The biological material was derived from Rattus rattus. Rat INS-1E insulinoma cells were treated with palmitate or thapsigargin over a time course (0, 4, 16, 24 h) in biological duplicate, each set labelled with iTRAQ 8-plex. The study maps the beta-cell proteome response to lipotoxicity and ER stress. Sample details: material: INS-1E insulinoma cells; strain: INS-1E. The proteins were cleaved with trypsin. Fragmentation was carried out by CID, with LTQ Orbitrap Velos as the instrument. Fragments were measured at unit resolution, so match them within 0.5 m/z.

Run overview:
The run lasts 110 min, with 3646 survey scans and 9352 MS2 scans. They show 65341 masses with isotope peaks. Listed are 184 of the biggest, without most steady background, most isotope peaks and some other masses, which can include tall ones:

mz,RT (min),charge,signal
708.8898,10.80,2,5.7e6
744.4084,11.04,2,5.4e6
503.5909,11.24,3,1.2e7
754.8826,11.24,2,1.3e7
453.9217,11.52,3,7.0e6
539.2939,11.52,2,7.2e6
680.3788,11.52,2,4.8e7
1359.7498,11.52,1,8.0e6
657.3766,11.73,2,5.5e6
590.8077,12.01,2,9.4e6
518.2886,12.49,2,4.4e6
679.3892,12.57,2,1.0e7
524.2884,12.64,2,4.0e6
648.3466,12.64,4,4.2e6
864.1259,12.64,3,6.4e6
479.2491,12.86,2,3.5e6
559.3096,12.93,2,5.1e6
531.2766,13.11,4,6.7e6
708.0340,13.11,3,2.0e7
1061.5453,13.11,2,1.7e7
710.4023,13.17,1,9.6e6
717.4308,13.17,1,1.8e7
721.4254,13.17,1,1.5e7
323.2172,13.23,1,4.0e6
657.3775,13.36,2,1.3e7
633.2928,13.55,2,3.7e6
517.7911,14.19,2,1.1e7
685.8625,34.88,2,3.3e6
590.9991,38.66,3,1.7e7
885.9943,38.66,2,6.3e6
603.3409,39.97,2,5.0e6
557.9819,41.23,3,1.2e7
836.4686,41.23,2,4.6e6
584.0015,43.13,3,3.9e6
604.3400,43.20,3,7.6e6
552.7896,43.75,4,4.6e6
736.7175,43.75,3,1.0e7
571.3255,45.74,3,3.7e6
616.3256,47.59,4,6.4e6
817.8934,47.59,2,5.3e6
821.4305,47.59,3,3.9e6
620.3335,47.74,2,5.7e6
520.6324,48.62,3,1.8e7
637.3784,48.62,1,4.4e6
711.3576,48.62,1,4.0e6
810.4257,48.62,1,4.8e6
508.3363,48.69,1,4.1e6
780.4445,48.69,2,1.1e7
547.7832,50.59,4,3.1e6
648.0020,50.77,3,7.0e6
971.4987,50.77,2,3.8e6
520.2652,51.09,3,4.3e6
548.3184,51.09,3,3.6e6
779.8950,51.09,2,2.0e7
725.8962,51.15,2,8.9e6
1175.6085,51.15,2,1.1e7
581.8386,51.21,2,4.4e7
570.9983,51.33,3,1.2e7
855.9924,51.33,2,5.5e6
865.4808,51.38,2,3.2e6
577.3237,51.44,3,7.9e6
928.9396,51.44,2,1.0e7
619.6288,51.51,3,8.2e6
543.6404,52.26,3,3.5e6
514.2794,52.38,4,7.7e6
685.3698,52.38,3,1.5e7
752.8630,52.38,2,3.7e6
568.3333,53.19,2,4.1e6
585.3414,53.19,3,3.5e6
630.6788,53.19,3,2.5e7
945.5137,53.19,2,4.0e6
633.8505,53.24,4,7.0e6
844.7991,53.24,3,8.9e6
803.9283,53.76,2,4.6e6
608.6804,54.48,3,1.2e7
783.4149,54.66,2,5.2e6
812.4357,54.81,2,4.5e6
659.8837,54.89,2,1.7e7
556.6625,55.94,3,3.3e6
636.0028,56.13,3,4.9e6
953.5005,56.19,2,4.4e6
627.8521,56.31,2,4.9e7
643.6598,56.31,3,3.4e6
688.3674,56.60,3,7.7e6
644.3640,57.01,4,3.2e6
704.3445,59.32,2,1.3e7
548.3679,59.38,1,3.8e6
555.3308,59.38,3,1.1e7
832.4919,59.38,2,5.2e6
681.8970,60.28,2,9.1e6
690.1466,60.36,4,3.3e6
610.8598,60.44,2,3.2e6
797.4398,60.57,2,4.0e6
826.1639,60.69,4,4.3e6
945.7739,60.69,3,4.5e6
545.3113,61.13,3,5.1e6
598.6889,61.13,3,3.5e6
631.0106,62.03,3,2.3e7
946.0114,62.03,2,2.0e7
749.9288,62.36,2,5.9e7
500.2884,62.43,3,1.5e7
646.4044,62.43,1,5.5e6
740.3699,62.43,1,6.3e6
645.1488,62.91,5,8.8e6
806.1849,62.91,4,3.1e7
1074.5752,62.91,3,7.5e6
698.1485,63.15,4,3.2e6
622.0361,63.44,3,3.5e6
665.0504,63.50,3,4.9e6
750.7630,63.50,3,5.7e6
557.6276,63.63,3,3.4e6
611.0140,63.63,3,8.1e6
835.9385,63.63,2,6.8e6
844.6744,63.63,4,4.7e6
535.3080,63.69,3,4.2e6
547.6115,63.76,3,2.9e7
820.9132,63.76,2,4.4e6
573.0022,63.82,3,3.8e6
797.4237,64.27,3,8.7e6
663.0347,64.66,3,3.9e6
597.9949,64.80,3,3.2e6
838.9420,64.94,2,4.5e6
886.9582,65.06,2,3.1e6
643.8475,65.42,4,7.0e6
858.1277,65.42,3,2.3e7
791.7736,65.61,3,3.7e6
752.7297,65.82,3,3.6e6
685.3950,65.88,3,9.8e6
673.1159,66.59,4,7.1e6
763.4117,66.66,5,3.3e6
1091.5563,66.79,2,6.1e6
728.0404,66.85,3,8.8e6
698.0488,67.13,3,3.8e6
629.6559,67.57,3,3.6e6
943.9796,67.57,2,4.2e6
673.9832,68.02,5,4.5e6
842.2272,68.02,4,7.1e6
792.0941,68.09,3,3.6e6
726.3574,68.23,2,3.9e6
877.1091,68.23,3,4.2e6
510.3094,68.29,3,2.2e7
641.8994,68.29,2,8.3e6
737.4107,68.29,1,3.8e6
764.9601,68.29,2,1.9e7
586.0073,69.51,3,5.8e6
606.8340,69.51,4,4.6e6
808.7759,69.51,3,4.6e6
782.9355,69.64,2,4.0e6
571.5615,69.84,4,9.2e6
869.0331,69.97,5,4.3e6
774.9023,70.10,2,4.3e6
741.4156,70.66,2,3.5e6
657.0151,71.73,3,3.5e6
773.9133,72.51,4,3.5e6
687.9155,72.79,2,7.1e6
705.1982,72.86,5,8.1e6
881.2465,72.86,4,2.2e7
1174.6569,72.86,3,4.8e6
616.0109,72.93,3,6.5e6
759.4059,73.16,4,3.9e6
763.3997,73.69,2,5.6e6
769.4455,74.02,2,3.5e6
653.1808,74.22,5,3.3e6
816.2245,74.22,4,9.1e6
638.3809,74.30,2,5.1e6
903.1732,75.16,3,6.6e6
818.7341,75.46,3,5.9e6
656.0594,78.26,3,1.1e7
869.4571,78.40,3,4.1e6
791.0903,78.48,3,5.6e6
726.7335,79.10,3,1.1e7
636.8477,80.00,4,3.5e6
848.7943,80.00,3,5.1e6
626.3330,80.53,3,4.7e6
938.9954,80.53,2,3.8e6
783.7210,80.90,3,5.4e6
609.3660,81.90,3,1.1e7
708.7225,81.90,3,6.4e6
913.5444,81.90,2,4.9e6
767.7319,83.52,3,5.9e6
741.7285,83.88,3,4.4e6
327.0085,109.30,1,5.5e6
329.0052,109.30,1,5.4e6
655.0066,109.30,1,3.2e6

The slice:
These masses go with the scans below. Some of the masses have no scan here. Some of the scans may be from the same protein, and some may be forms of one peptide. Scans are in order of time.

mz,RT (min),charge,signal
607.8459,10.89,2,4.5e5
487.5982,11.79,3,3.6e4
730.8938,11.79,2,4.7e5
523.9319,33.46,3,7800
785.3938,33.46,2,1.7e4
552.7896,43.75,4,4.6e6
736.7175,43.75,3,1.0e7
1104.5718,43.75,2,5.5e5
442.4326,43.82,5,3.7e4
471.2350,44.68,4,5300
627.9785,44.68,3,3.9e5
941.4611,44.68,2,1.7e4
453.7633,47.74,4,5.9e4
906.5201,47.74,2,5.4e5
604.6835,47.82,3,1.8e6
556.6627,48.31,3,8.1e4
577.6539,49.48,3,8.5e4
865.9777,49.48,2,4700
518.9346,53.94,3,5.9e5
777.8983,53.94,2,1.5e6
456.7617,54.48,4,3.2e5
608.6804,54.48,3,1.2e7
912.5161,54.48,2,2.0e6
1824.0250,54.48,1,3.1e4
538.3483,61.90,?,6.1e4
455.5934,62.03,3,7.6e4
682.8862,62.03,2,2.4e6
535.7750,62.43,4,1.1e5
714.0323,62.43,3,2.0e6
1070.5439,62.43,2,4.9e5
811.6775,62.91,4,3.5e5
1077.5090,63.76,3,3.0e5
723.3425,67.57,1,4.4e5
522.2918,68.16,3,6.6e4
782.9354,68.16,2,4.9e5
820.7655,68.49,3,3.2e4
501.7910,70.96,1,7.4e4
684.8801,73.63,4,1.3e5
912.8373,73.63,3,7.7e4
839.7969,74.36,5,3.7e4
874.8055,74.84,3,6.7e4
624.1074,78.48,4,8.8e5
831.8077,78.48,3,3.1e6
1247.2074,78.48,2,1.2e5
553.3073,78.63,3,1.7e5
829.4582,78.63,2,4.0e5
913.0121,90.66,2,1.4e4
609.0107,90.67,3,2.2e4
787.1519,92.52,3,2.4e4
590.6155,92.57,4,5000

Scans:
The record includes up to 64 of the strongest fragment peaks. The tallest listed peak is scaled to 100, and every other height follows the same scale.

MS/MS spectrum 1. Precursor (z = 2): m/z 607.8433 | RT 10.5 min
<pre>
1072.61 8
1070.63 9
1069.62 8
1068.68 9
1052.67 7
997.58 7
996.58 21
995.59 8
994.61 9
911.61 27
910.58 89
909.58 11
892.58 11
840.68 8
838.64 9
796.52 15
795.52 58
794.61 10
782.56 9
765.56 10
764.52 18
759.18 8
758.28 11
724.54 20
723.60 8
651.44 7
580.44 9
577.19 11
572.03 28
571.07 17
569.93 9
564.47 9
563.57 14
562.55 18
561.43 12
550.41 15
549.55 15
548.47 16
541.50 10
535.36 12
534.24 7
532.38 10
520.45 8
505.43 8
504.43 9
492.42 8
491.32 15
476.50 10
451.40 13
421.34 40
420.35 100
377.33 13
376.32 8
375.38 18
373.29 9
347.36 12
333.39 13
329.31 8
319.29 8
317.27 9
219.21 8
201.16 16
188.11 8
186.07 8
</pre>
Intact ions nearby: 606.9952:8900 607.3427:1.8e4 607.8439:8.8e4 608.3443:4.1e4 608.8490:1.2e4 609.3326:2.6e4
Likeliest peptide: no peptide assigned

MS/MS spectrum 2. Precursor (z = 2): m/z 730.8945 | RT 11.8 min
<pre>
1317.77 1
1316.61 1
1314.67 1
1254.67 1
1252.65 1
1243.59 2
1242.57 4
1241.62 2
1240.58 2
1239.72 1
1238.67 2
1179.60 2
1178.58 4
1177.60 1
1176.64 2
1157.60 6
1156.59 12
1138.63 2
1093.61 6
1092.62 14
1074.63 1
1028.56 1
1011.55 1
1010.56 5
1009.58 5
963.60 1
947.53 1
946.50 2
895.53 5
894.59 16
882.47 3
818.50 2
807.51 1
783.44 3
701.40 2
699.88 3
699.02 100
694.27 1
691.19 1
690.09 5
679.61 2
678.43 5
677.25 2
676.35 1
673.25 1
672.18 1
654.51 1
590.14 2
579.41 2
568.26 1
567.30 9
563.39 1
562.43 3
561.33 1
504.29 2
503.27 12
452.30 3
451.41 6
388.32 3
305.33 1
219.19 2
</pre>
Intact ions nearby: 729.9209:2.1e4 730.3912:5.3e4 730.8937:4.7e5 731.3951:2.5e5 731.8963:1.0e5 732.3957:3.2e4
Likeliest peptide: (itraq8)-M(ox)DSEVQK(itraq8) (prob. 0.99)
From: Zinc finger protein 638 (Zfp638, A0ABK0LYF2, Rattus norvegicus)
Fragment ions: y5 (894.59); b2 (567.30); y1 (451.41); y6 (1009.58); b6 (1010.56); y3 (678.43); y5 13C (895.53); y2-NH3 (562.43); b1 (452.30); b5 (882.47); b4 (783.44); y2 (579.41); y3 13C (679.61); b6 13C (1011.55); b2 13C (568.26); y2-NH3 13C (563.39)

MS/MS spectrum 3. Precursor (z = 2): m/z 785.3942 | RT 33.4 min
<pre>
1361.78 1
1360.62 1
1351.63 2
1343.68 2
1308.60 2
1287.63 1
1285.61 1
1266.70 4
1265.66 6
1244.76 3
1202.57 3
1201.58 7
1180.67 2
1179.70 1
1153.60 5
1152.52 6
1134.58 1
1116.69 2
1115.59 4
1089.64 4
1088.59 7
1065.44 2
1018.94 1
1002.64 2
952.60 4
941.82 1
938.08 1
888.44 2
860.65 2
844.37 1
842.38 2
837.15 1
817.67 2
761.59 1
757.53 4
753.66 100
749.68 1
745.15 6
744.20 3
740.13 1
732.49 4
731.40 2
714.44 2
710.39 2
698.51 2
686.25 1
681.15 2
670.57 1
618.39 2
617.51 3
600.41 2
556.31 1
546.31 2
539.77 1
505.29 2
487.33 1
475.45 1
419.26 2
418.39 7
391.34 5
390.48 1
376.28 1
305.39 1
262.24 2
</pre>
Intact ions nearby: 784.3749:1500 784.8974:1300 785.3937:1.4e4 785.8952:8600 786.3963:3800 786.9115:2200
Likeliest peptide: (itraq8)-LSLNQGM(ox)DESR (prob. 0.99)
From: Starch-binding domain-containing protein 1 (Stbd1, Q5FVN1, Rattus norvegicus)
Fragment ions: b1 (418.39); y10 (1152.52); y3 (391.34); y10 13C (1153.60); b4 (732.49); y8 (952.60); y2 (262.24); b5 (860.65); b4-H2O (714.44); b1 13C (419.26)

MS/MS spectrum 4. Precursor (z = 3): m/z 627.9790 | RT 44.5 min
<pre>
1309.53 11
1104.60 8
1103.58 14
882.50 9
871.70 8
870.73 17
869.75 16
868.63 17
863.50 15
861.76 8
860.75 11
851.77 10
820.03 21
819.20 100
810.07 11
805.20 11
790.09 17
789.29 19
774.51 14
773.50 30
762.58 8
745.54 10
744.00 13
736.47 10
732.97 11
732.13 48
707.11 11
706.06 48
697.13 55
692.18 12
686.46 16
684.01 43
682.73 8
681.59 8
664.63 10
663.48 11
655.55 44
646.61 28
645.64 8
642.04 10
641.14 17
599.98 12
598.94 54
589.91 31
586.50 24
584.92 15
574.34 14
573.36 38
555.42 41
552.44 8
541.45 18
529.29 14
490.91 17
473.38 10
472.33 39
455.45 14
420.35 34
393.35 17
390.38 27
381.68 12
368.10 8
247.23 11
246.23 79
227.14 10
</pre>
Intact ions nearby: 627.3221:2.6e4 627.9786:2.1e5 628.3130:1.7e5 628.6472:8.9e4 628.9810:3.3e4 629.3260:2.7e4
Likeliest peptide: (itraq8)-DRGEW(diox)ESLTPEAR (prob. 0.90)
From: Ubiquitin conjugation factor E4 A (Ube4a, Q6P7A2, Rattus norvegicus)
Fragment ions: b11(2+) (819.20); y2 (246.23); b9-H2O(2+) (697.13); b7(2+) (598.94); y12(2+) (732.13); b9(2+) (706.06); b8(2+) (655.55); b6(2+) (555.42); y4 (472.33); y5 (573.36); b1 (420.35); b7-H2O(2+) (589.91); y7 (773.50); b8-H2O(2+) (646.61); b5(2+) (490.91); y6 (686.46); y7 13C (774.51); y9-NH3 (1103.58); y5 13C (574.34); b4(2+) (381.68); b11-H2O(2+) (810.07); b10-H2O(2+) or b4-NH3 (745.54); y4 13C (473.38); b4 (762.58); y9-NH3 13C (1104.60)

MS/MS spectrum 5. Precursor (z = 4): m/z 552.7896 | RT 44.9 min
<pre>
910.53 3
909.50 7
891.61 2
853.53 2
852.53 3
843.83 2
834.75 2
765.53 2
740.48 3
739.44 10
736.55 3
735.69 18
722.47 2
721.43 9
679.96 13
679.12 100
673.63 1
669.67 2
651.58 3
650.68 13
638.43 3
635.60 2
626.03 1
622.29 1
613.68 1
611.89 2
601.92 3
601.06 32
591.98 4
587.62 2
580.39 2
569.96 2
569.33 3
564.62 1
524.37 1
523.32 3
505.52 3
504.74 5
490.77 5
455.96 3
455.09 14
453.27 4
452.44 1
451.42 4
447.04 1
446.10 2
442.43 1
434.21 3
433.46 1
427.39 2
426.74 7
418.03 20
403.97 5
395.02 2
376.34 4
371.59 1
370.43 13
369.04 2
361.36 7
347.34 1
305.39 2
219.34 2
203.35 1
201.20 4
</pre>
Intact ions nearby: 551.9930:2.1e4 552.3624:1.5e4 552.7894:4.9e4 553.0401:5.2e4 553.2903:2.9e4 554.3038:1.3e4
Likeliest peptide: (itraq8)-AM(ox)DTLGVEYGDK(itraq8)ER (prob. 0.99)
From: Guanine nucleotide-binding protein G(o) subunit alpha (Gnao1, P59215, Rattus norvegicus)
Fragment ions: y9(2+) (679.12); y7(2+) (601.06); y10(2+) (735.69); y5(2+) (455.09); y8(2+) (650.68); b4(2+) (370.43); b4 (739.44); b4-H2O (721.43); b6 (909.50); b1 (376.34); b4 13C (740.48); b5 (852.53); b2 (523.32); b6 13C (910.53); b3 (638.43); b8(2+) (569.33); b4-H2O 13C (722.47); b5 13C (853.53)

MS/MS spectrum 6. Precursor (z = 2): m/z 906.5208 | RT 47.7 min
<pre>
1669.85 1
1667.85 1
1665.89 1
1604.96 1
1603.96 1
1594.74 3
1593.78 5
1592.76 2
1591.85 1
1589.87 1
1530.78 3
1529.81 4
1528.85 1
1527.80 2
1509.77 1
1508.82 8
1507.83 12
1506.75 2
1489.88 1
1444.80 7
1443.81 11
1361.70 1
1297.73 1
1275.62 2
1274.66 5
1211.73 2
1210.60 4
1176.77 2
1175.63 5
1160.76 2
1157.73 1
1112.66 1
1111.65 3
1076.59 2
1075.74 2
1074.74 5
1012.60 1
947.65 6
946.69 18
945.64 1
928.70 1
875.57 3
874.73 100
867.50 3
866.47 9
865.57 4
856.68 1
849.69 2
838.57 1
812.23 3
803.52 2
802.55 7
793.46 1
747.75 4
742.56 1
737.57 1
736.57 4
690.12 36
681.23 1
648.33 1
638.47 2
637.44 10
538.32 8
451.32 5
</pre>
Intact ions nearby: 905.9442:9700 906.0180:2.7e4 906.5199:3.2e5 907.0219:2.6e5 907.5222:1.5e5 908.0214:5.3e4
Likeliest peptide: (ac)-M(ox)EDK(itraq8)PLVVSK(itraq8) (prob. 0.99)
From: RCG42703, isoform CRA_a (Psmg3, A6K1T8, Rattus norvegicus)
Fragment ions: y7(2+) (690.12); y6 (946.69); y3 (637.44); b4 (866.47); y2 (538.32); y6 13C (947.65); b7 (1175.63); b8 (1274.66); y1 (451.32); y8(2+) (747.75); y4 (736.57); y9(2+) (812.23); b4 13C (867.50); y3 13C (638.47); b6 (1076.59); b8 13C (1275.62); b7 13C (1176.77); y4 13C (737.57); b9 (1361.70)

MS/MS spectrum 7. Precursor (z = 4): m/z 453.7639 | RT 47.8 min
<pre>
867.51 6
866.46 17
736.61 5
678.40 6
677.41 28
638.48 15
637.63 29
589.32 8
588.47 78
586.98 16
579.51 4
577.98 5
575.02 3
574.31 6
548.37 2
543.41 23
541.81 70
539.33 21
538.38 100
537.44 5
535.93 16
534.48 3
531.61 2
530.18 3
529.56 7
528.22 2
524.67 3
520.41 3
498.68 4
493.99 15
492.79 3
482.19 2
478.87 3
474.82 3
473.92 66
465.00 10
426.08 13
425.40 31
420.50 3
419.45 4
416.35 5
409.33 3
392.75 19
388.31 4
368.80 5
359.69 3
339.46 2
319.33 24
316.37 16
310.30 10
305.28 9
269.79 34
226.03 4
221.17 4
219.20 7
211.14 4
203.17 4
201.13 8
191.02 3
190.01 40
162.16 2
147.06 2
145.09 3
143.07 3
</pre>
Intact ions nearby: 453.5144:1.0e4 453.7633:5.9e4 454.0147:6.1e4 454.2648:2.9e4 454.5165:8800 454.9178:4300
Same neutral mass as scan 6, in a different charge state and at about the same time. Recurring here: that scan's b4, y2 and y4.
Likeliest peptide: (ac)-M(ox)EDK(itraq8)PLVVSK(itraq8) (prob. 0.99)
From: RCG42703, isoform CRA_a (Psmg3, A6K1T8, Rattus norvegicus)
Fragment ions: y2 (538.38); b7(2+) (588.47); y9(3+) (541.81); y6(2+) (473.92); b1 (190.01); y2(2+) (269.79); y5(2+) (425.40); y3 or b8(2+) (637.63); y3(2+) or b2 (319.33); y2 13C (539.33); b4 (866.46); y6-H2O(2+) (465.00); b4 13C (867.51); y4 (736.61); y2-H2O (520.41); a1 (162.16)

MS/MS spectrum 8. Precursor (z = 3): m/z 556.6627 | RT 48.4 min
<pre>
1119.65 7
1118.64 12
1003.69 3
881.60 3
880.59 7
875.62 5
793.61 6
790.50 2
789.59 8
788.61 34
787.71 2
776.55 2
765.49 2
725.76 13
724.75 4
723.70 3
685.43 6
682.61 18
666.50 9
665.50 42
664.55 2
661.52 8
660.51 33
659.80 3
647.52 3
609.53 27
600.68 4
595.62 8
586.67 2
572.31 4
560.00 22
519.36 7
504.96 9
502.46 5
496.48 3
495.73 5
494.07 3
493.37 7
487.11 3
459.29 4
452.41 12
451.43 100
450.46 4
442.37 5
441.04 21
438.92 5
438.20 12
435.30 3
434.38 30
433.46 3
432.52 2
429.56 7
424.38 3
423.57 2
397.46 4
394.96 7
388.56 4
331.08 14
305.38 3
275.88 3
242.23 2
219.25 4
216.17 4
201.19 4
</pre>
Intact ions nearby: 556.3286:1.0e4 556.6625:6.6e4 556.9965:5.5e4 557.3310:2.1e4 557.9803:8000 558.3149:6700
Likeliest peptide: (itraq8)-ELLQSQDVK(itraq8) (prob. 0.99)
From: Cap binding complex dependent translation initiation factor (Ctif, D3ZD47, Rattus norvegicus)
Fragment ions: y1 (451.43); y3 (665.50); b4 (788.61); b3 (660.51); b1 (434.38); b8(2+) (609.53); b7(2+) (560.00); y5(2+) (441.04); b3(2+) (331.08); b5(2+) (438.20); b7 (1118.64); y1 13C (452.41); y6(2+) (504.96); y3 13C (666.50); b4 13C (789.59); b3 13C (661.52); y5 (880.59); b7 13C (1119.65); a2 (519.36); b4(2+) (394.96); y4 (793.61); b6(2+) (502.46); b5 (875.62); y4(2+) (397.46); b1 13C (435.30); b6 (1003.69); y5 13C (881.60); y3-H2O (647.52); y4-NH3 (776.55)

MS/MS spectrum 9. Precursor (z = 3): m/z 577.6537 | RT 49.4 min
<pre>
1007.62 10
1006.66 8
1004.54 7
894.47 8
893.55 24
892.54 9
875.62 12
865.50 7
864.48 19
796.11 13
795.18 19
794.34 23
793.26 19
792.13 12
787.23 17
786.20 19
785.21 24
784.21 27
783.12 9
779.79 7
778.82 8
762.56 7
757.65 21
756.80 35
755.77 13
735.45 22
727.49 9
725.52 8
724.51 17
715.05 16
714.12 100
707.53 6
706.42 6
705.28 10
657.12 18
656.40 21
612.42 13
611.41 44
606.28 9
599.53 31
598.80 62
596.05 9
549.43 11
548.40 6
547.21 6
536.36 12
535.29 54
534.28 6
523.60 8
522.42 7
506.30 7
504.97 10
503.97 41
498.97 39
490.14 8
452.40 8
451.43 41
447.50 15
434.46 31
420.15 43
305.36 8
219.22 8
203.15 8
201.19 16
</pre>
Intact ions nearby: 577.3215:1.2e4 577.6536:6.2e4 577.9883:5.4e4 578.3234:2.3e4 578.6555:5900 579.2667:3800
Likeliest peptide: (itraq8)-DDAEEFLK(itraq8)R (prob. 0.98)
From: Kinetochore associated 1 (Kntc1, A0A8I6G9X6, Rattus norvegicus)
Fragment ions: y7(2+) (598.80); b2 (535.29); b1 (420.15); y5(2+) (498.97); y4(2+) (434.46); b4 (735.45); y8(2+) (656.40); b5 (864.48); b2 13C (536.36); b3 (606.28); b5 13C (865.50); b6(2+) (506.30)

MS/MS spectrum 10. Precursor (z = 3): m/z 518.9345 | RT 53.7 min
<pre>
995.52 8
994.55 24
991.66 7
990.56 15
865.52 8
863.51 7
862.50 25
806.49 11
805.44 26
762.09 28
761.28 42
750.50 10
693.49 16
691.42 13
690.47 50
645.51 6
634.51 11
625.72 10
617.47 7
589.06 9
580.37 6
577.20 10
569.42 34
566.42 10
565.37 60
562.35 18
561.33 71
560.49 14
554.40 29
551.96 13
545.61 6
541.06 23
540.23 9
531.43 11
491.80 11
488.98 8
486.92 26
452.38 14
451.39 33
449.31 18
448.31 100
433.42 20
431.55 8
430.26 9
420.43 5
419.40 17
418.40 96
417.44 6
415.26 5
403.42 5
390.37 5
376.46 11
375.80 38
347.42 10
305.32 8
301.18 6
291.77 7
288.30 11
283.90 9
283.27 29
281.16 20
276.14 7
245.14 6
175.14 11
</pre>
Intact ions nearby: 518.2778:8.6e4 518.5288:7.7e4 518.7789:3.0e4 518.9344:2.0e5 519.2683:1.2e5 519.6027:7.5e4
Likeliest peptide: (itraq8)-LM(ox)QGDEIC(cam)LR (prob. 0.99)
From: Regulator of nonsense transcripts 1 (Upf1, A0A0U1RS25, Rattus norvegicus)
Fragment ions: y3 (448.31); b1 (418.40); y4 (561.33); b2 (565.37); y5 (690.47); b4(2+) (375.80); y9(2+) (569.42); b7(2+) (554.40); y6 (805.44); y8-H2O(2+) (486.92); y7 (862.50); b6 (994.55); b5(2+) (433.42); y4 13C (562.35); y3 13C (449.31); b1 13C (419.40); b3 (693.49); y8 (990.56); y9-H2O(2+) (560.49); y5 13C (691.42); y2 (288.30); b8(2+) (634.51); y1 (175.14); y6 13C (806.49); b4 (750.50); b2 13C (566.42); y3-H2O (430.26); b6 13C (995.52); b6-H2O(2+) (488.98); b5 (865.52); y8 13C (991.66); y7 13C (863.51); y6(2+) (403.42); a1 (390.37)

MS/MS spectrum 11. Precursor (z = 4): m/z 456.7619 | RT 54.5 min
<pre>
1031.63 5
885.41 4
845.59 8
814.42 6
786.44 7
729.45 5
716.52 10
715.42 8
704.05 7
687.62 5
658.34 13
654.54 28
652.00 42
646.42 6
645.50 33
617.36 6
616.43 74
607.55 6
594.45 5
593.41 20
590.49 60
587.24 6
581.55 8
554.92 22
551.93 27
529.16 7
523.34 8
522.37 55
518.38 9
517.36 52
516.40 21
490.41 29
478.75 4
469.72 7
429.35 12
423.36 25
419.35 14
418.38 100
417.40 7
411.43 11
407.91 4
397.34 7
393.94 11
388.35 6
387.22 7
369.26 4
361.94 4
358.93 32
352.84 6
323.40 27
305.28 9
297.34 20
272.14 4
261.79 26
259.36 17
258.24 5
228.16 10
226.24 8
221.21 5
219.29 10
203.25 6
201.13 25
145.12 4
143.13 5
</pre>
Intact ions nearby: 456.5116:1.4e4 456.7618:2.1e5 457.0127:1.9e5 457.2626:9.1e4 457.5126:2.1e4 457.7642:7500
Likeliest peptide: (itraq8)-IVQAEGEAEAAK(itraq8) (prob. 0.99)
From: Prohibitin-2 (Phb2, Q5XIH7, Rattus norvegicus)
Fragment ions: b1 (418.38); b9(2+) (616.43); y9(2+) (590.49); y2 (522.37); b2 (517.36); b10(2+) (652.00); b3 (645.50); b4(2+) (358.93); y7(2+) (490.41); y10(2+) (654.54); b3(2+) (323.40); b8(2+) (551.93); y2(2+) (261.79); b5(2+) (423.36); y8(2+) (554.92); b7(2+) (516.40); y3 (593.41); y3(2+) (297.34); b2(2+) (259.36); b1 13C (419.35); b4 (716.52); b2 13C (518.38); y2 13C (523.34); b5 (845.59); y1(2+) (226.24); y11(2+) (704.05); y5(2+) (397.34); b3 13C (646.42); b7 (1031.63); b11(2+) (687.62); y3 13C (594.45)

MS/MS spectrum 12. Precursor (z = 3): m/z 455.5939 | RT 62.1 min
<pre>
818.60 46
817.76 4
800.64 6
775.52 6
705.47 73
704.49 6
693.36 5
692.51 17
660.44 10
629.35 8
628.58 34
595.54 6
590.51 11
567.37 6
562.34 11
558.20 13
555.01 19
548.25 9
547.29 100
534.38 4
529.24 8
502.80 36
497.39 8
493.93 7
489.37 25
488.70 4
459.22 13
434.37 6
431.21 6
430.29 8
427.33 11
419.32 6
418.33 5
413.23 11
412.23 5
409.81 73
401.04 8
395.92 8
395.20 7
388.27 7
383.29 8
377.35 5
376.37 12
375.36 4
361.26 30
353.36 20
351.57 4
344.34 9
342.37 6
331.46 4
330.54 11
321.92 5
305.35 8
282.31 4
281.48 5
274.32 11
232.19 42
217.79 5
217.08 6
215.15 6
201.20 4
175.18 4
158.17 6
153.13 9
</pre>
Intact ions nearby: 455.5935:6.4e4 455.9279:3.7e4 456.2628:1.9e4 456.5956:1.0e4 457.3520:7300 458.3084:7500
Likeliest peptide: (itraq8)-ALTDLVSEGR (prob. 0.99)
From: Insulin receptor substrate 2 (Irs2, F1MAL5, Rattus norvegicus)
Fragment ions: y5 (547.29); b4 (705.47); b5(2+) (409.81); b5 (818.60); y2 (232.19); b7(2+) (502.80); y3 (361.26); b2 (489.37); b4(2+) (353.36); b6(2+) (459.22); b1 (376.37); b3 (590.51); y5(2+) (274.32); y6 (660.44); y5 13C (548.25); b5-H2O(2+) (401.04); y7(2+) (388.27); y2-NH3 (215.15); y1-NH3 (158.17); b8(2+) (567.37); y7 (775.52); y1 (175.18)

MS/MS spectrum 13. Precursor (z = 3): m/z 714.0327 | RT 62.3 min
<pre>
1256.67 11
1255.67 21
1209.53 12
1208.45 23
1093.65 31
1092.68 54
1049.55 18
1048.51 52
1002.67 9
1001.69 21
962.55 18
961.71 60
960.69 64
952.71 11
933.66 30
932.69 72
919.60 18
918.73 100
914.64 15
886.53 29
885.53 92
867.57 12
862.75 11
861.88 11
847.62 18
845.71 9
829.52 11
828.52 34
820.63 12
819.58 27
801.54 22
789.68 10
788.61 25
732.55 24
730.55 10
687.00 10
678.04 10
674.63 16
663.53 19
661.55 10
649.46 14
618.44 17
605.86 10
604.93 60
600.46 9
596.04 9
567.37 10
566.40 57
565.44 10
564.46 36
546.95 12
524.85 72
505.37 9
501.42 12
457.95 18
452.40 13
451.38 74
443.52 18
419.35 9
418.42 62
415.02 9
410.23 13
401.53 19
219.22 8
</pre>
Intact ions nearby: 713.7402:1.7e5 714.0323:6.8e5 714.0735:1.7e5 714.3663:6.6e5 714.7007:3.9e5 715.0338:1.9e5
Likeliest peptide: (itraq8)-ISLNSLC(cam)YGDM(ox)DK(itraq8) (prob. 0.99)
From: Copine 3 (Cpne3, D3ZLA3, Rattus norvegicus)
Fragment ions: y5 (885.53); y1 (451.38); y6(2+) (524.85); b6 (932.69); b1 (418.42); y7(2+) (604.93); y2 (566.40); b7 (1092.68); y6 (1048.51); y4 (828.52); b7 13C (1093.65); b6 13C (933.66); y5 13C (886.53); b5 (819.58); b4 (732.55); b5-H2O (801.54); b8 (1255.67); y5(2+) (443.52); y6 13C (1049.55); b6-H2O(2+) (457.95); b3 (618.44); b6-H2O (914.64); y1 13C (452.40); b5 13C (820.63); b7(2+) (546.95); y4 13C (829.52); b8 13C (1256.67); y12(2+) (861.88); y2 13C (567.37); y8(2+) (661.55); y4(2+) (415.02); b2 (505.37); b1 13C (419.35); b12(2+) (845.71); b3-H2O (600.46)

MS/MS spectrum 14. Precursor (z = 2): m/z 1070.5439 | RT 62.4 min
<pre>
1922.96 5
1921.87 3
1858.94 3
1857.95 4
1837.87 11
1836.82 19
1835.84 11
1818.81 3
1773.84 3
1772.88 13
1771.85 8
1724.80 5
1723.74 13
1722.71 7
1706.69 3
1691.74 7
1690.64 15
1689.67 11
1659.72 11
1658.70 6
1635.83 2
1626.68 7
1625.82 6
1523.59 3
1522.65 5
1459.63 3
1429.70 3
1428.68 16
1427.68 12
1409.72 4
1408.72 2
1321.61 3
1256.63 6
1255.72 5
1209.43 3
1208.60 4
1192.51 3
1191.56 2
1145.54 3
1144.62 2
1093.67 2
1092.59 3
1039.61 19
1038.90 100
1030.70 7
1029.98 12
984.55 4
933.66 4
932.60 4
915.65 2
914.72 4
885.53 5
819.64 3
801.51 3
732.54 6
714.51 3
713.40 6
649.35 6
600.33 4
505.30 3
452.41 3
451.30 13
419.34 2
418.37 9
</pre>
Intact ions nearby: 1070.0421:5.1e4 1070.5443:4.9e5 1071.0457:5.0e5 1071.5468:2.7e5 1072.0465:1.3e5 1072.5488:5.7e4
The same neutral mass as scan 13, at another charge and at about the same time. The peaks in common include scan 13's b2, b4, b5, b6, b7, b8, y1 and y5.
Likeliest peptide: (itraq8)-ISLNSLC(cam)YGDM(ox)DK(itraq8) (prob. 0.99)
From: Copine 3 (Cpne3, D3ZLA3, Rattus norvegicus)
Fragment ions: y1 (451.30); b10 (1427.68); b12 (1689.67); b1 (418.37); y12 (1722.71); b4 (732.54); y3 (713.40); b8 (1255.72); y5 (885.53); y10 (1522.65); b6-H2O (914.72); b6 (932.60); y7 (1208.60); b3-H2O (600.33); b10-H2O (1409.72); b7 (1092.59); y7 13C (1209.43); b5 (819.64); y8 (1321.61); y10 13C (1523.59); b2 (505.30); b5-H2O (801.51); y1 13C (452.41); y7-NH3 (1191.56); y11 (1635.83); b1 13C (419.34); y9 (1408.72); b7 13C (1093.67)

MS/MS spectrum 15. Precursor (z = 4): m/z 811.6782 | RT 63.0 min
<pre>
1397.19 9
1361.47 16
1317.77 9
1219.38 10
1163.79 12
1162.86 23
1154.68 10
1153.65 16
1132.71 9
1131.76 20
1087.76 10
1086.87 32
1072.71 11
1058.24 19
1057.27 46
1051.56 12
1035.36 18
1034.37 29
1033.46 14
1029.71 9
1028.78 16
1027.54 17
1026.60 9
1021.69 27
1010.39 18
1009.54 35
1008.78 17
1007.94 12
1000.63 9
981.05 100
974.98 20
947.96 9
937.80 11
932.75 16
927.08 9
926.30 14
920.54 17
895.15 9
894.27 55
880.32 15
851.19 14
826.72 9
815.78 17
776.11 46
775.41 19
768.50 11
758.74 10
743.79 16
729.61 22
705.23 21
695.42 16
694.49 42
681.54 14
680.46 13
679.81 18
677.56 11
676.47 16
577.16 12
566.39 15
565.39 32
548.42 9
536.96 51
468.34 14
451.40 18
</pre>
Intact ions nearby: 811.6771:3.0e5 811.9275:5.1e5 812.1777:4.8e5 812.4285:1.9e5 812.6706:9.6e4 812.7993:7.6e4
Likeliest peptide: none found

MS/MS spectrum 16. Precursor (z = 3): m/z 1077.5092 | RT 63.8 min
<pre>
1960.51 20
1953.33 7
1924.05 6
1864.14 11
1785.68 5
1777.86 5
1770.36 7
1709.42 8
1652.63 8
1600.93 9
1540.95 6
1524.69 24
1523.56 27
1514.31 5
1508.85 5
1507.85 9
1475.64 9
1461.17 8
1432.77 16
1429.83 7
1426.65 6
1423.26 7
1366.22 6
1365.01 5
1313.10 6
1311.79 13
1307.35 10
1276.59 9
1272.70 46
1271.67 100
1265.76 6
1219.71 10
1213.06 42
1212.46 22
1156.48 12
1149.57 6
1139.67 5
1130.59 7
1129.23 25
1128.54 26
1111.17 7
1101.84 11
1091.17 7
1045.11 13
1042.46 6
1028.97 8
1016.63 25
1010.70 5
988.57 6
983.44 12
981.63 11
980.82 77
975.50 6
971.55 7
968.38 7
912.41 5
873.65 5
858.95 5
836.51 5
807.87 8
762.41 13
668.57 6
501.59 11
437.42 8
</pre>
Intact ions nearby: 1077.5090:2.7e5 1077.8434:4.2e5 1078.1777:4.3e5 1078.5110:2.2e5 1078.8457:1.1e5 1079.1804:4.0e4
Likeliest peptide: (itraq8)-M(ox)GQAVPAPAGAPPGGQPDYSAAW(diox)AEYYR (prob. 0.35)
From: Far upstream element-binding protein 1 (Fubp1, Q32PX7, Rattus norvegicus), if the peptide is right
Fragment ions: b11 (1271.67); y17(2+) (980.82); b11 13C (1272.70); y12 (1523.56); y21(2+) (1128.54); y12 13C (1524.69); y23(2+) (1212.46); y10 (1311.79); b22(2+) (1156.48); y3 (501.59); y17-H2O(2+) (971.55); y9-H2O (1130.59); b7 (975.50); b23(2+) (1265.76); y11 (1426.65)

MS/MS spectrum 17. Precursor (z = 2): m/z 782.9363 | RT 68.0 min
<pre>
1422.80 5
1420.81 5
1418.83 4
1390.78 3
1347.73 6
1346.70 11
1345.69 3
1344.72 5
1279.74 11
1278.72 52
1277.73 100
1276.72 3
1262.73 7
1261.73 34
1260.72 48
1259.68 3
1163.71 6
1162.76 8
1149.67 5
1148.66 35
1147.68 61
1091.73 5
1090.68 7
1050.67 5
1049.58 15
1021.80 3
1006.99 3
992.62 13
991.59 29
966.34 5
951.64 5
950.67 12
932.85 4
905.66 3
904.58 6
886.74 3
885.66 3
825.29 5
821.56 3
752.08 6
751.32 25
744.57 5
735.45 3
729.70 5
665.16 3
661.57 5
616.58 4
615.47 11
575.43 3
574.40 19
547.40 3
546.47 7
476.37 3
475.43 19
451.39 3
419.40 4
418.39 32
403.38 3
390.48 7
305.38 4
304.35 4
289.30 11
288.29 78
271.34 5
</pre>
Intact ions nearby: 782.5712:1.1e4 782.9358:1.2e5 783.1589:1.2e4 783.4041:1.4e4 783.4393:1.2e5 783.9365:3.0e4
Likeliest peptide: (itraq8)-LGVSC(cam)EVIDLR (prob. 0.99)
From: 2-oxoisovalerate dehydrogenase subunit beta, mitochondrial (Bckdhb, P35738, Rattus norvegicus)
Fragment ions: b9 (1277.73); y2 (288.29); y10 (1147.68); b9 13C (1278.72); y10 13C (1148.66); b1 (418.39); y8 (991.59); b2 (475.43); b3 or y10(2+) (574.40); b7 (1049.58); y8 13C (992.62); b6 (950.67); y5 (615.47); b8 (1162.76); a1 (390.48); a3 (546.47); y9 (1090.68); y7 (904.58); b8 13C (1163.71); y9 13C (1091.73); b6 13C (951.64); b7 13C (1050.67); b4 (661.57); y2-NH3 (271.34); y6 (744.57); b1 13C (419.40); y5 13C (616.58); y7 13C (905.66); b2 13C (476.37); b10 (1390.78); b9-H2O (1259.68); b5 (821.56); y3 (403.38)

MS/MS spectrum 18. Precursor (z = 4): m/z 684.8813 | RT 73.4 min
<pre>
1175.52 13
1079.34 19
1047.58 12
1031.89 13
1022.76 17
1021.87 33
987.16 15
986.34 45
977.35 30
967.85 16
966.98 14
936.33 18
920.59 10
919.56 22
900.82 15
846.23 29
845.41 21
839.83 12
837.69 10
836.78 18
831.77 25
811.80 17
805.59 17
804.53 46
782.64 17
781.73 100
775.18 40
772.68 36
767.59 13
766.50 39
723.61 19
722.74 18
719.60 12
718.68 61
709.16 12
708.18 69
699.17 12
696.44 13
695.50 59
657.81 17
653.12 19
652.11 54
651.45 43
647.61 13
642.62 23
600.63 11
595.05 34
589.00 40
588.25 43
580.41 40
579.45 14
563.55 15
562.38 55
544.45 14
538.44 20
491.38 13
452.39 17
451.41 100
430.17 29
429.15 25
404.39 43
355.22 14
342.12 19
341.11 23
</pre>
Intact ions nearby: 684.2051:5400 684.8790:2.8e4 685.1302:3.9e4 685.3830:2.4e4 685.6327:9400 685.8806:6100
Likeliest peptide: (itraq8)-VSALEDQQFLIIHATADEK(itraq8) (prob. 0.99)
From: A-type potassium channel modulatory protein DPP6 (Dpp6, P46101, Rattus norvegicus)
Fragment ions: y11(2+) (781.73); y1 (451.41); y10(2+) (708.18); b10(2+) (718.68); y3 (695.50); b3 (562.38); b5 (804.53); b15(2+) (986.34); b1 (404.39); y9(2+) (651.45); y2 (580.41); b11(2+) (775.18); y4 (766.50); y8(2+) (595.05); b16(2+) (1021.87); b12(2+) (831.77); y9-H2O(2+) (642.62); b6 (919.56); y12(2+) (845.41); y7(2+) (538.44); b17(2+) or y16-H2O(2+) (1079.34); b5 13C (805.59); y1 13C (452.39); b3 13C (563.55); b3-H2O (544.45); y14(2+) (966.98); y15(2+) (1031.89); y3 13C (696.44); b2 (491.38); y4 13C (767.59); y10-H2O(2+) (699.17); b7 (1047.58)

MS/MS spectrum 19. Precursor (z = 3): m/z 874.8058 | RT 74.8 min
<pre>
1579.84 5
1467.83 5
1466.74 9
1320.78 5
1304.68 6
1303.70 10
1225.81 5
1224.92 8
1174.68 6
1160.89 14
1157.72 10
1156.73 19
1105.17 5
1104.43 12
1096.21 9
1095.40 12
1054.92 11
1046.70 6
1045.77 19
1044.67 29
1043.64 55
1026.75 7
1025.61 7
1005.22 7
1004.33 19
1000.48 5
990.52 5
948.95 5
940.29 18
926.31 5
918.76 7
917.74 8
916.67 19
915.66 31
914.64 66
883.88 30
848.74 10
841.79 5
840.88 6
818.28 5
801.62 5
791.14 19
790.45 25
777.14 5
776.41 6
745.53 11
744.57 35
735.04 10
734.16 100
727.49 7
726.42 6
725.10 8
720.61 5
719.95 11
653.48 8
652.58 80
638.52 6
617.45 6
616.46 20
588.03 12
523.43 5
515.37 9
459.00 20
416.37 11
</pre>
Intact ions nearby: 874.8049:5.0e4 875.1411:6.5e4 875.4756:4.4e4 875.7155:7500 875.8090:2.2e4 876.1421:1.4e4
Likeliest peptide: (itraq8)-QRVLDEEEYIEGLQTVIQR (prob. 0.99)
From: DiGeorge syndrome critical region gene 14 (Ess2, Q5EB95, Rattus norvegicus)
Fragment ions: b9(2+) (734.16); b8(2+) (652.58); y8 (914.64); y9 (1043.64); y6 (744.57); y8 13C (915.66); b12(2+) (883.88); y9 13C (1044.67); b10(2+) (790.45); y5 (616.46); b5(2+) (459.00); y10 or b7-H2O (1156.73); b14(2+) (1004.33); b13(2+) (940.29); b17(2+) (1160.89); b16-H2O(2+) or y18(2+) (1095.40); b16(2+) (1104.43); b7(2+) (588.03); b15(2+) (1054.92); y3 (416.37); y6 13C (745.53); b8 (1303.70); y4 (515.37); b9 (1466.74); b18(2+) (1224.92); y6-NH3 (727.49); b8 13C (1304.68); b7 (1174.68); y5 13C (617.45); y6-H2O (726.42); b10 (1579.84); b4 (801.62); b6(2+) (523.43); b9 13C (1467.83)

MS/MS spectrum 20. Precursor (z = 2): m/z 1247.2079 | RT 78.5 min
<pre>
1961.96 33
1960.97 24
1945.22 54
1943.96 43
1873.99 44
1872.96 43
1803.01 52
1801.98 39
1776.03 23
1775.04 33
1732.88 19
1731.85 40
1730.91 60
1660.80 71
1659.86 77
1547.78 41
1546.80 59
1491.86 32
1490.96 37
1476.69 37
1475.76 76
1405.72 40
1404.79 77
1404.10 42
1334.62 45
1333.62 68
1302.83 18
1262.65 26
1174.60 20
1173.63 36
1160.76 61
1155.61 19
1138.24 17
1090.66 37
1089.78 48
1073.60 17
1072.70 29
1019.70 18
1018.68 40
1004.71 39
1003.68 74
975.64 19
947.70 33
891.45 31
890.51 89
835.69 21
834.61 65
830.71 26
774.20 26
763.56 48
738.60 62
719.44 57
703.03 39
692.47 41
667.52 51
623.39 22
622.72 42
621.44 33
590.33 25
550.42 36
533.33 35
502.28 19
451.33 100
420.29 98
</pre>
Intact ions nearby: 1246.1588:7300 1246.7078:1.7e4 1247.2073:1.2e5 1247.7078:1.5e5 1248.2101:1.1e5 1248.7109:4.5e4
Likeliest peptide: (itraq8)-DIGEGNLSTAAAAALAAAAVK(itraq8) (prob. 0.99)
From: SWI/SNF related, matrix associated, actin dependent regulator of chromatin, subfamily c, member 2 (Smarcc2, D4A510, Rattus norvegicus)
Fragment ions: y1 (451.33); b1 (420.29); b6 (890.51); b15 (1659.86); b12 (1404.79); b13 (1475.76); b7 (1003.68); b15 13C (1660.80); b11 (1333.62); y6 (834.61); y10 (1160.76); b16 (1730.91); b14 (1546.80); b4 (719.44); b17 13C (1803.01); y5 (763.56); y9 (1089.78); b11 13C (1334.62); b18 13C (1873.99); b19 (1943.96); b18 (1872.96); y4 (692.47); b14 13C (1547.78); b12 13C (1405.72); y8 (1018.68); b16 13C (1731.85); b17 (1801.98); b7 13C (1004.71); y14 (1490.96); b13 13C (1476.69); y2 (550.42); b9-H2O (1173.63); b2 (533.33); y19 13C (1961.96); y3 (621.44); y7 (947.70); y17 (1775.04); y14 13C (1491.86); b6 13C (891.45); y9-NH3 or b8-H2O (1072.70); b10 (1262.65); b3 (590.33); y19 (1960.97); y17 13C (1776.03); y6 13C (835.69); a7 (975.64); y12 (1302.83); y8 13C (1019.70)

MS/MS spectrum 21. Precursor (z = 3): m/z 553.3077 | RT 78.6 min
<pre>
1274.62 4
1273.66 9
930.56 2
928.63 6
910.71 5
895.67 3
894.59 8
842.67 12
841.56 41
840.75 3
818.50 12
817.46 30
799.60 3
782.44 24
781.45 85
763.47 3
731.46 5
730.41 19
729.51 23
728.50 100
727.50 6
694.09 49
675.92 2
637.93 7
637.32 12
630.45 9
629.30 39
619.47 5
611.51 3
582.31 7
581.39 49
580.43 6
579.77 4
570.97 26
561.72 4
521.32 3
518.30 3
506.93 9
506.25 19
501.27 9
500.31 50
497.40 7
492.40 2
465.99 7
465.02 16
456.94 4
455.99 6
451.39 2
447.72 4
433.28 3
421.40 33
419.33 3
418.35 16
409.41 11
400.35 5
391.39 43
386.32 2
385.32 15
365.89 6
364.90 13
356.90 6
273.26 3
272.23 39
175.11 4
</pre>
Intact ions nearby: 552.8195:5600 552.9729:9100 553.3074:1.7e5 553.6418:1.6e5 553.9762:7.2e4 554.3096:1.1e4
Likeliest peptide: (itraq8)-LYFLSTEDLPR (prob. 0.99)
From: A-type potassium channel modulatory protein DPP6 (Dpp6, P46101, Rattus norvegicus)
Fragment ions: b3 (728.50); y4 (500.31); b2 (581.39); b9(2+) (694.09); b4 (841.56); y5 (629.30); y2 (272.23); b4(2+) (421.40); y7 (817.46); b7-H2O(2+) (570.97); b3 13C (729.51); b6-H2O(2+) (506.25); b1 (418.35); b5(2+) (465.02); y3 (385.32); b3(2+) (364.90); b4 13C (842.67); b8(2+) (637.32); y7 13C (818.50); y7(2+) (409.41); y4 13C (501.27); b8 (1273.66); y5 13C (630.45); b2 13C (582.31); b5-H2O(2+) (455.99); b5 (928.63); y7-H2O(2+) (400.35); b8 13C (1274.62); y1 (175.11); b1 13C (419.33); y3 13C (386.32); y8 (930.56)

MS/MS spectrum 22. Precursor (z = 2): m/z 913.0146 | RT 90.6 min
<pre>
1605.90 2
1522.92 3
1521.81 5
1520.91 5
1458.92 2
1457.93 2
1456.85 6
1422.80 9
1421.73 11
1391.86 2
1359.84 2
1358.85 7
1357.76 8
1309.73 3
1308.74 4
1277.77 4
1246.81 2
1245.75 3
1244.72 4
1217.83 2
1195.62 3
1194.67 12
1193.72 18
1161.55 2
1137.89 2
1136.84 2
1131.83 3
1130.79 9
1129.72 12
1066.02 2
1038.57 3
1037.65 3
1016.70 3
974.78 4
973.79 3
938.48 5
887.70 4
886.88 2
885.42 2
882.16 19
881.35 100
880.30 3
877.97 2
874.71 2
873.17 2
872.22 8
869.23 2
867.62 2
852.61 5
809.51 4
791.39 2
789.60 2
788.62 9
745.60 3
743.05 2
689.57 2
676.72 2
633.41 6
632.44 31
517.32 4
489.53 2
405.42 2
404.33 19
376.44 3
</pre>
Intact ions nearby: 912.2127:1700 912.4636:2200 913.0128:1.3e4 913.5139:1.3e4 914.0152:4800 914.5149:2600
Likeliest peptide: (itraq8)-VLDGVVENFIM(ox)LR (prob. 0.99)
From: Ankyrin repeat domain containing 50 (Ankrd50, F1LWB9, Rattus norvegicus)
Fragment ions: b3 (632.44); b1 (404.33); y10 (1193.72); y10 13C (1194.67); y12 (1421.73); y12 13C (1422.80); b5 (788.62); b3 13C (633.41); b11-NH3 13C (1521.81); b11-NH3 (1520.91); y7 (938.48); b9 (1277.77); y11 (1308.74); b6 (887.70); b2 (517.32); y6 (809.51); y11 13C (1309.73); b7 (1016.70); a1 (376.44); y8 (1037.65); b5 13C (789.60); a2 (489.53); b4 (689.57); b1 13C (405.42)

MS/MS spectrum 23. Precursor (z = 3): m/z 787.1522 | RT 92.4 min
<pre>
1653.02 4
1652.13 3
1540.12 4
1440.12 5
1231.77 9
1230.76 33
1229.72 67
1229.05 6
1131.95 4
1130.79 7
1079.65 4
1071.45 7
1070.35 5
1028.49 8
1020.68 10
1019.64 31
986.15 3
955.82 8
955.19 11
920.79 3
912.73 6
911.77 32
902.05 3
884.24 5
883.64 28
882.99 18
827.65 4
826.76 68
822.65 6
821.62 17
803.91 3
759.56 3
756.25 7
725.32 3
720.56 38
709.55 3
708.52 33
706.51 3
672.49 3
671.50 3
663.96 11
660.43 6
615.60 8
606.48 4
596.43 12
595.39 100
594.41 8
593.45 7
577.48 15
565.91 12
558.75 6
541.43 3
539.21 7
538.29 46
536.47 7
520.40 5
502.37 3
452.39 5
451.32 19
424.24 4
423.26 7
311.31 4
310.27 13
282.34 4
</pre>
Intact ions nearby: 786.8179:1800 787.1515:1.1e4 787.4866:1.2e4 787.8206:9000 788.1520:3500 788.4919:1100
Likeliest peptide: (itraq8)-ELIDPFPIPLVIIGSK(itraq8) (prob. 0.99)
From: Cytoplasmic dynein 2 light intermediate chain 1 (Dync2li1, Q6AY43, Rattus norvegicus)
Fragment ions: y3 (595.39); b12(2+) (826.76); b8 (1229.72); y2 (538.29); b10(2+) (720.56); b8 13C (1230.76); y4 (708.52); b14(2+) (911.77); b6 (1019.64); y1 (451.32); b13(2+) (882.99); y5 (821.62); y3-H2O (577.48); y8(2+) (565.91); y3 13C (596.43); b15(2+) (955.19); b9(2+) (663.96); b6 13C (1020.68); b8(2+) (615.60); y8 (1130.79); y2 13C (539.21); y5 13C (822.65); b3 (660.43); y1 13C (452.39); y2-H2O (520.40); y8 13C (1131.95); b8-H2O(2+) (606.48); b12 13C (1653.02); b12 (1652.13); y4 13C (709.55)

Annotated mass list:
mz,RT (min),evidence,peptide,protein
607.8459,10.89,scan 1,unlabelled,-
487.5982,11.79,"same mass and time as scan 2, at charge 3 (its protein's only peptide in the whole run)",(itraq8)-M(ox)DSEVQK(itraq8),Zfp638 (rests on one peptide)
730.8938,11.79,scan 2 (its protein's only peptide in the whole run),(itraq8)-M(ox)DSEVQK(itraq8),Zfp638 (rests on one peptide)
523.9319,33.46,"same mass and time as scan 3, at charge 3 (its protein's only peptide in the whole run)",(itraq8)-LSLNQGM(ox)DESR,Stbd1 (rests on one peptide)
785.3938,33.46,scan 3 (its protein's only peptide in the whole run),(itraq8)-LSLNQGM(ox)DESR,Stbd1 (rests on one peptide)
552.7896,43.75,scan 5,(itraq8)-AM(ox)DTLGVEYGDK(itraq8)ER,Gnao1
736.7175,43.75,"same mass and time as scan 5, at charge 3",(itraq8)-AM(ox)DTLGVEYGDK(itraq8)ER,Gnao1
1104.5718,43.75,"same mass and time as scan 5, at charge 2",(itraq8)-AM(ox)DTLGVEYGDK(itraq8)ER,Gnao1
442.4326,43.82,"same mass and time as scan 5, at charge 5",(itraq8)-AM(ox)DTLGVEYGDK(itraq8)ER,Gnao1
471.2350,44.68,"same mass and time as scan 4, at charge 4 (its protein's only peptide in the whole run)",(itraq8)-DRGEW(diox)ESLTPEAR,Ube4a (rests on one peptide)
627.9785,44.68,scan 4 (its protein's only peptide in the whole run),(itraq8)-DRGEW(diox)ESLTPEAR,Ube4a (rests on one peptide)
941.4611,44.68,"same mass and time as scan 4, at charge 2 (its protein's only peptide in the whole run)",(itraq8)-DRGEW(diox)ESLTPEAR,Ube4a (rests on one peptide)
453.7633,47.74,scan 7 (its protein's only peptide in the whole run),(ac)-M(ox)EDK(itraq8)PLVVSK(itraq8),Psmg3 (rests on one peptide)
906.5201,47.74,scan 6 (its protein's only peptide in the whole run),(ac)-M(ox)EDK(itraq8)PLVVSK(itraq8),Psmg3 (rests on one peptide)
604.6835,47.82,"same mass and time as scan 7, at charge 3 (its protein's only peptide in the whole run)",(ac)-M(ox)EDK(itraq8)PLVVSK(itraq8),Psmg3 (rests on one peptide)
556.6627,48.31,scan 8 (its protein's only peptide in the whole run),(itraq8)-ELLQSQDVK(itraq8),Ctif (rests on one peptide)
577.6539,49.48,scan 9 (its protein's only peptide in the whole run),(itraq8)-DDAEEFLK(itraq8)R,Kntc1 (rests on one peptide)
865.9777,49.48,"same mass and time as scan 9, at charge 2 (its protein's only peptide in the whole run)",(itraq8)-DDAEEFLK(itraq8)R,Kntc1 (rests on one peptide)
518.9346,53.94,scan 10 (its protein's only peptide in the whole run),(itraq8)-LM(ox)QGDEIC(cam)LR,Upf1 (rests on one peptide)
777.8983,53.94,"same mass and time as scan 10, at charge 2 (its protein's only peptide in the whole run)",(itraq8)-LM(ox)QGDEIC(cam)LR,Upf1 (rests on one peptide)
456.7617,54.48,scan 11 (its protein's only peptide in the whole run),(itraq8)-IVQAEGEAEAAK(itraq8),Phb2 (rests on one peptide)
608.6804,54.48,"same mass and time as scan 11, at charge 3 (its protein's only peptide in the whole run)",(itraq8)-IVQAEGEAEAAK(itraq8),Phb2 (rests on one peptide)
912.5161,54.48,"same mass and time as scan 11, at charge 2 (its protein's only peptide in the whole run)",(itraq8)-IVQAEGEAEAAK(itraq8),Phb2 (rests on one peptide)
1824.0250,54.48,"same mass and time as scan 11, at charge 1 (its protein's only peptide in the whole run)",(itraq8)-IVQAEGEAEAAK(itraq8),Phb2 (rests on one peptide)
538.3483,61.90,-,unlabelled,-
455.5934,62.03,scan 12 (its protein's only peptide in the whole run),(itraq8)-ALTDLVSEGR,Irs2 (rests on one peptide)
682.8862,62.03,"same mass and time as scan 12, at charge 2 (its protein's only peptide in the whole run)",(itraq8)-ALTDLVSEGR,Irs2 (rests on one peptide)
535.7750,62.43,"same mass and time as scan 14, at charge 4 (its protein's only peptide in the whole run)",(itraq8)-ISLNSLC(cam)YGDM(ox)DK(itraq8),Cpne3 (rests on one peptide)
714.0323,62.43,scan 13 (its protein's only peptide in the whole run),(itraq8)-ISLNSLC(cam)YGDM(ox)DK(itraq8),Cpne3 (rests on one peptide)
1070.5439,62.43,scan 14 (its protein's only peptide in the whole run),(itraq8)-ISLNSLC(cam)YGDM(ox)DK(itraq8),Cpne3 (rests on one peptide)
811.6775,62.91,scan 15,unlabelled,-
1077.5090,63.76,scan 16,(itraq8)-M(ox)GQAVPAPAGAPPGGQPDYSAAW(diox)AEYYR (only a guess),"Fubp1, if the peptide is right"
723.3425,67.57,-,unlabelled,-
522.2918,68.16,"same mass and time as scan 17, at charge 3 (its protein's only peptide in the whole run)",(itraq8)-LGVSC(cam)EVIDLR,Bckdhb (rests on one peptide)
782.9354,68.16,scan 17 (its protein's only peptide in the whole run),(itraq8)-LGVSC(cam)EVIDLR,Bckdhb (rests on one peptide)
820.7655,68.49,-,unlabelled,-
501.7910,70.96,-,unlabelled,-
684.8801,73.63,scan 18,(itraq8)-VSALEDQQFLIIHATADEK(itraq8),Dpp6
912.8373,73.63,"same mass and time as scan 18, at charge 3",(itraq8)-VSALEDQQFLIIHATADEK(itraq8),Dpp6
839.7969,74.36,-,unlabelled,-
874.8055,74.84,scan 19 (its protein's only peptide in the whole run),(itraq8)-QRVLDEEEYIEGLQTVIQR,Ess2 (rests on one peptide)
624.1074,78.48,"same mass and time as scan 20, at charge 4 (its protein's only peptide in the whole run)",(itraq8)-DIGEGNLSTAAAAALAAAAVK(itraq8),Smarcc2 (rests on one peptide)
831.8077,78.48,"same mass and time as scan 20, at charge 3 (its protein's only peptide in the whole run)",(itraq8)-DIGEGNLSTAAAAALAAAAVK(itraq8),Smarcc2 (rests on one peptide)
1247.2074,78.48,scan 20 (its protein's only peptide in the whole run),(itraq8)-DIGEGNLSTAAAAALAAAAVK(itraq8),Smarcc2 (rests on one peptide)
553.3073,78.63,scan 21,(itraq8)-LYFLSTEDLPR,Dpp6
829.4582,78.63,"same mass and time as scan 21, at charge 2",(itraq8)-LYFLSTEDLPR,Dpp6
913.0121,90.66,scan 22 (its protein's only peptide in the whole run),(itraq8)-VLDGVVENFIM(ox)LR,Ankrd50 (rests on one peptide)
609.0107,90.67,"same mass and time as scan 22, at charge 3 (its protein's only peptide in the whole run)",(itraq8)-VLDGVVENFIM(ox)LR,Ankrd50 (rests on one peptide)
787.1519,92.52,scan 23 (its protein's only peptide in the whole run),(itraq8)-ELIDPFPIPLVIIGSK(itraq8),Dync2li1 (rests on one peptide)
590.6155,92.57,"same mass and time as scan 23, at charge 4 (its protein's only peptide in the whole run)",(itraq8)-ELIDPFPIPLVIIGSK(itraq8),Dync2li1 (rests on one peptide)

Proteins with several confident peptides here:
- Scans 18 and 21: 2 peptides of A-type potassium channel modulatory protein DPP6 (Dpp6, P46101, Rattus norvegicus). These scans cover residues 494-504 and 770-788 of its 859 residues.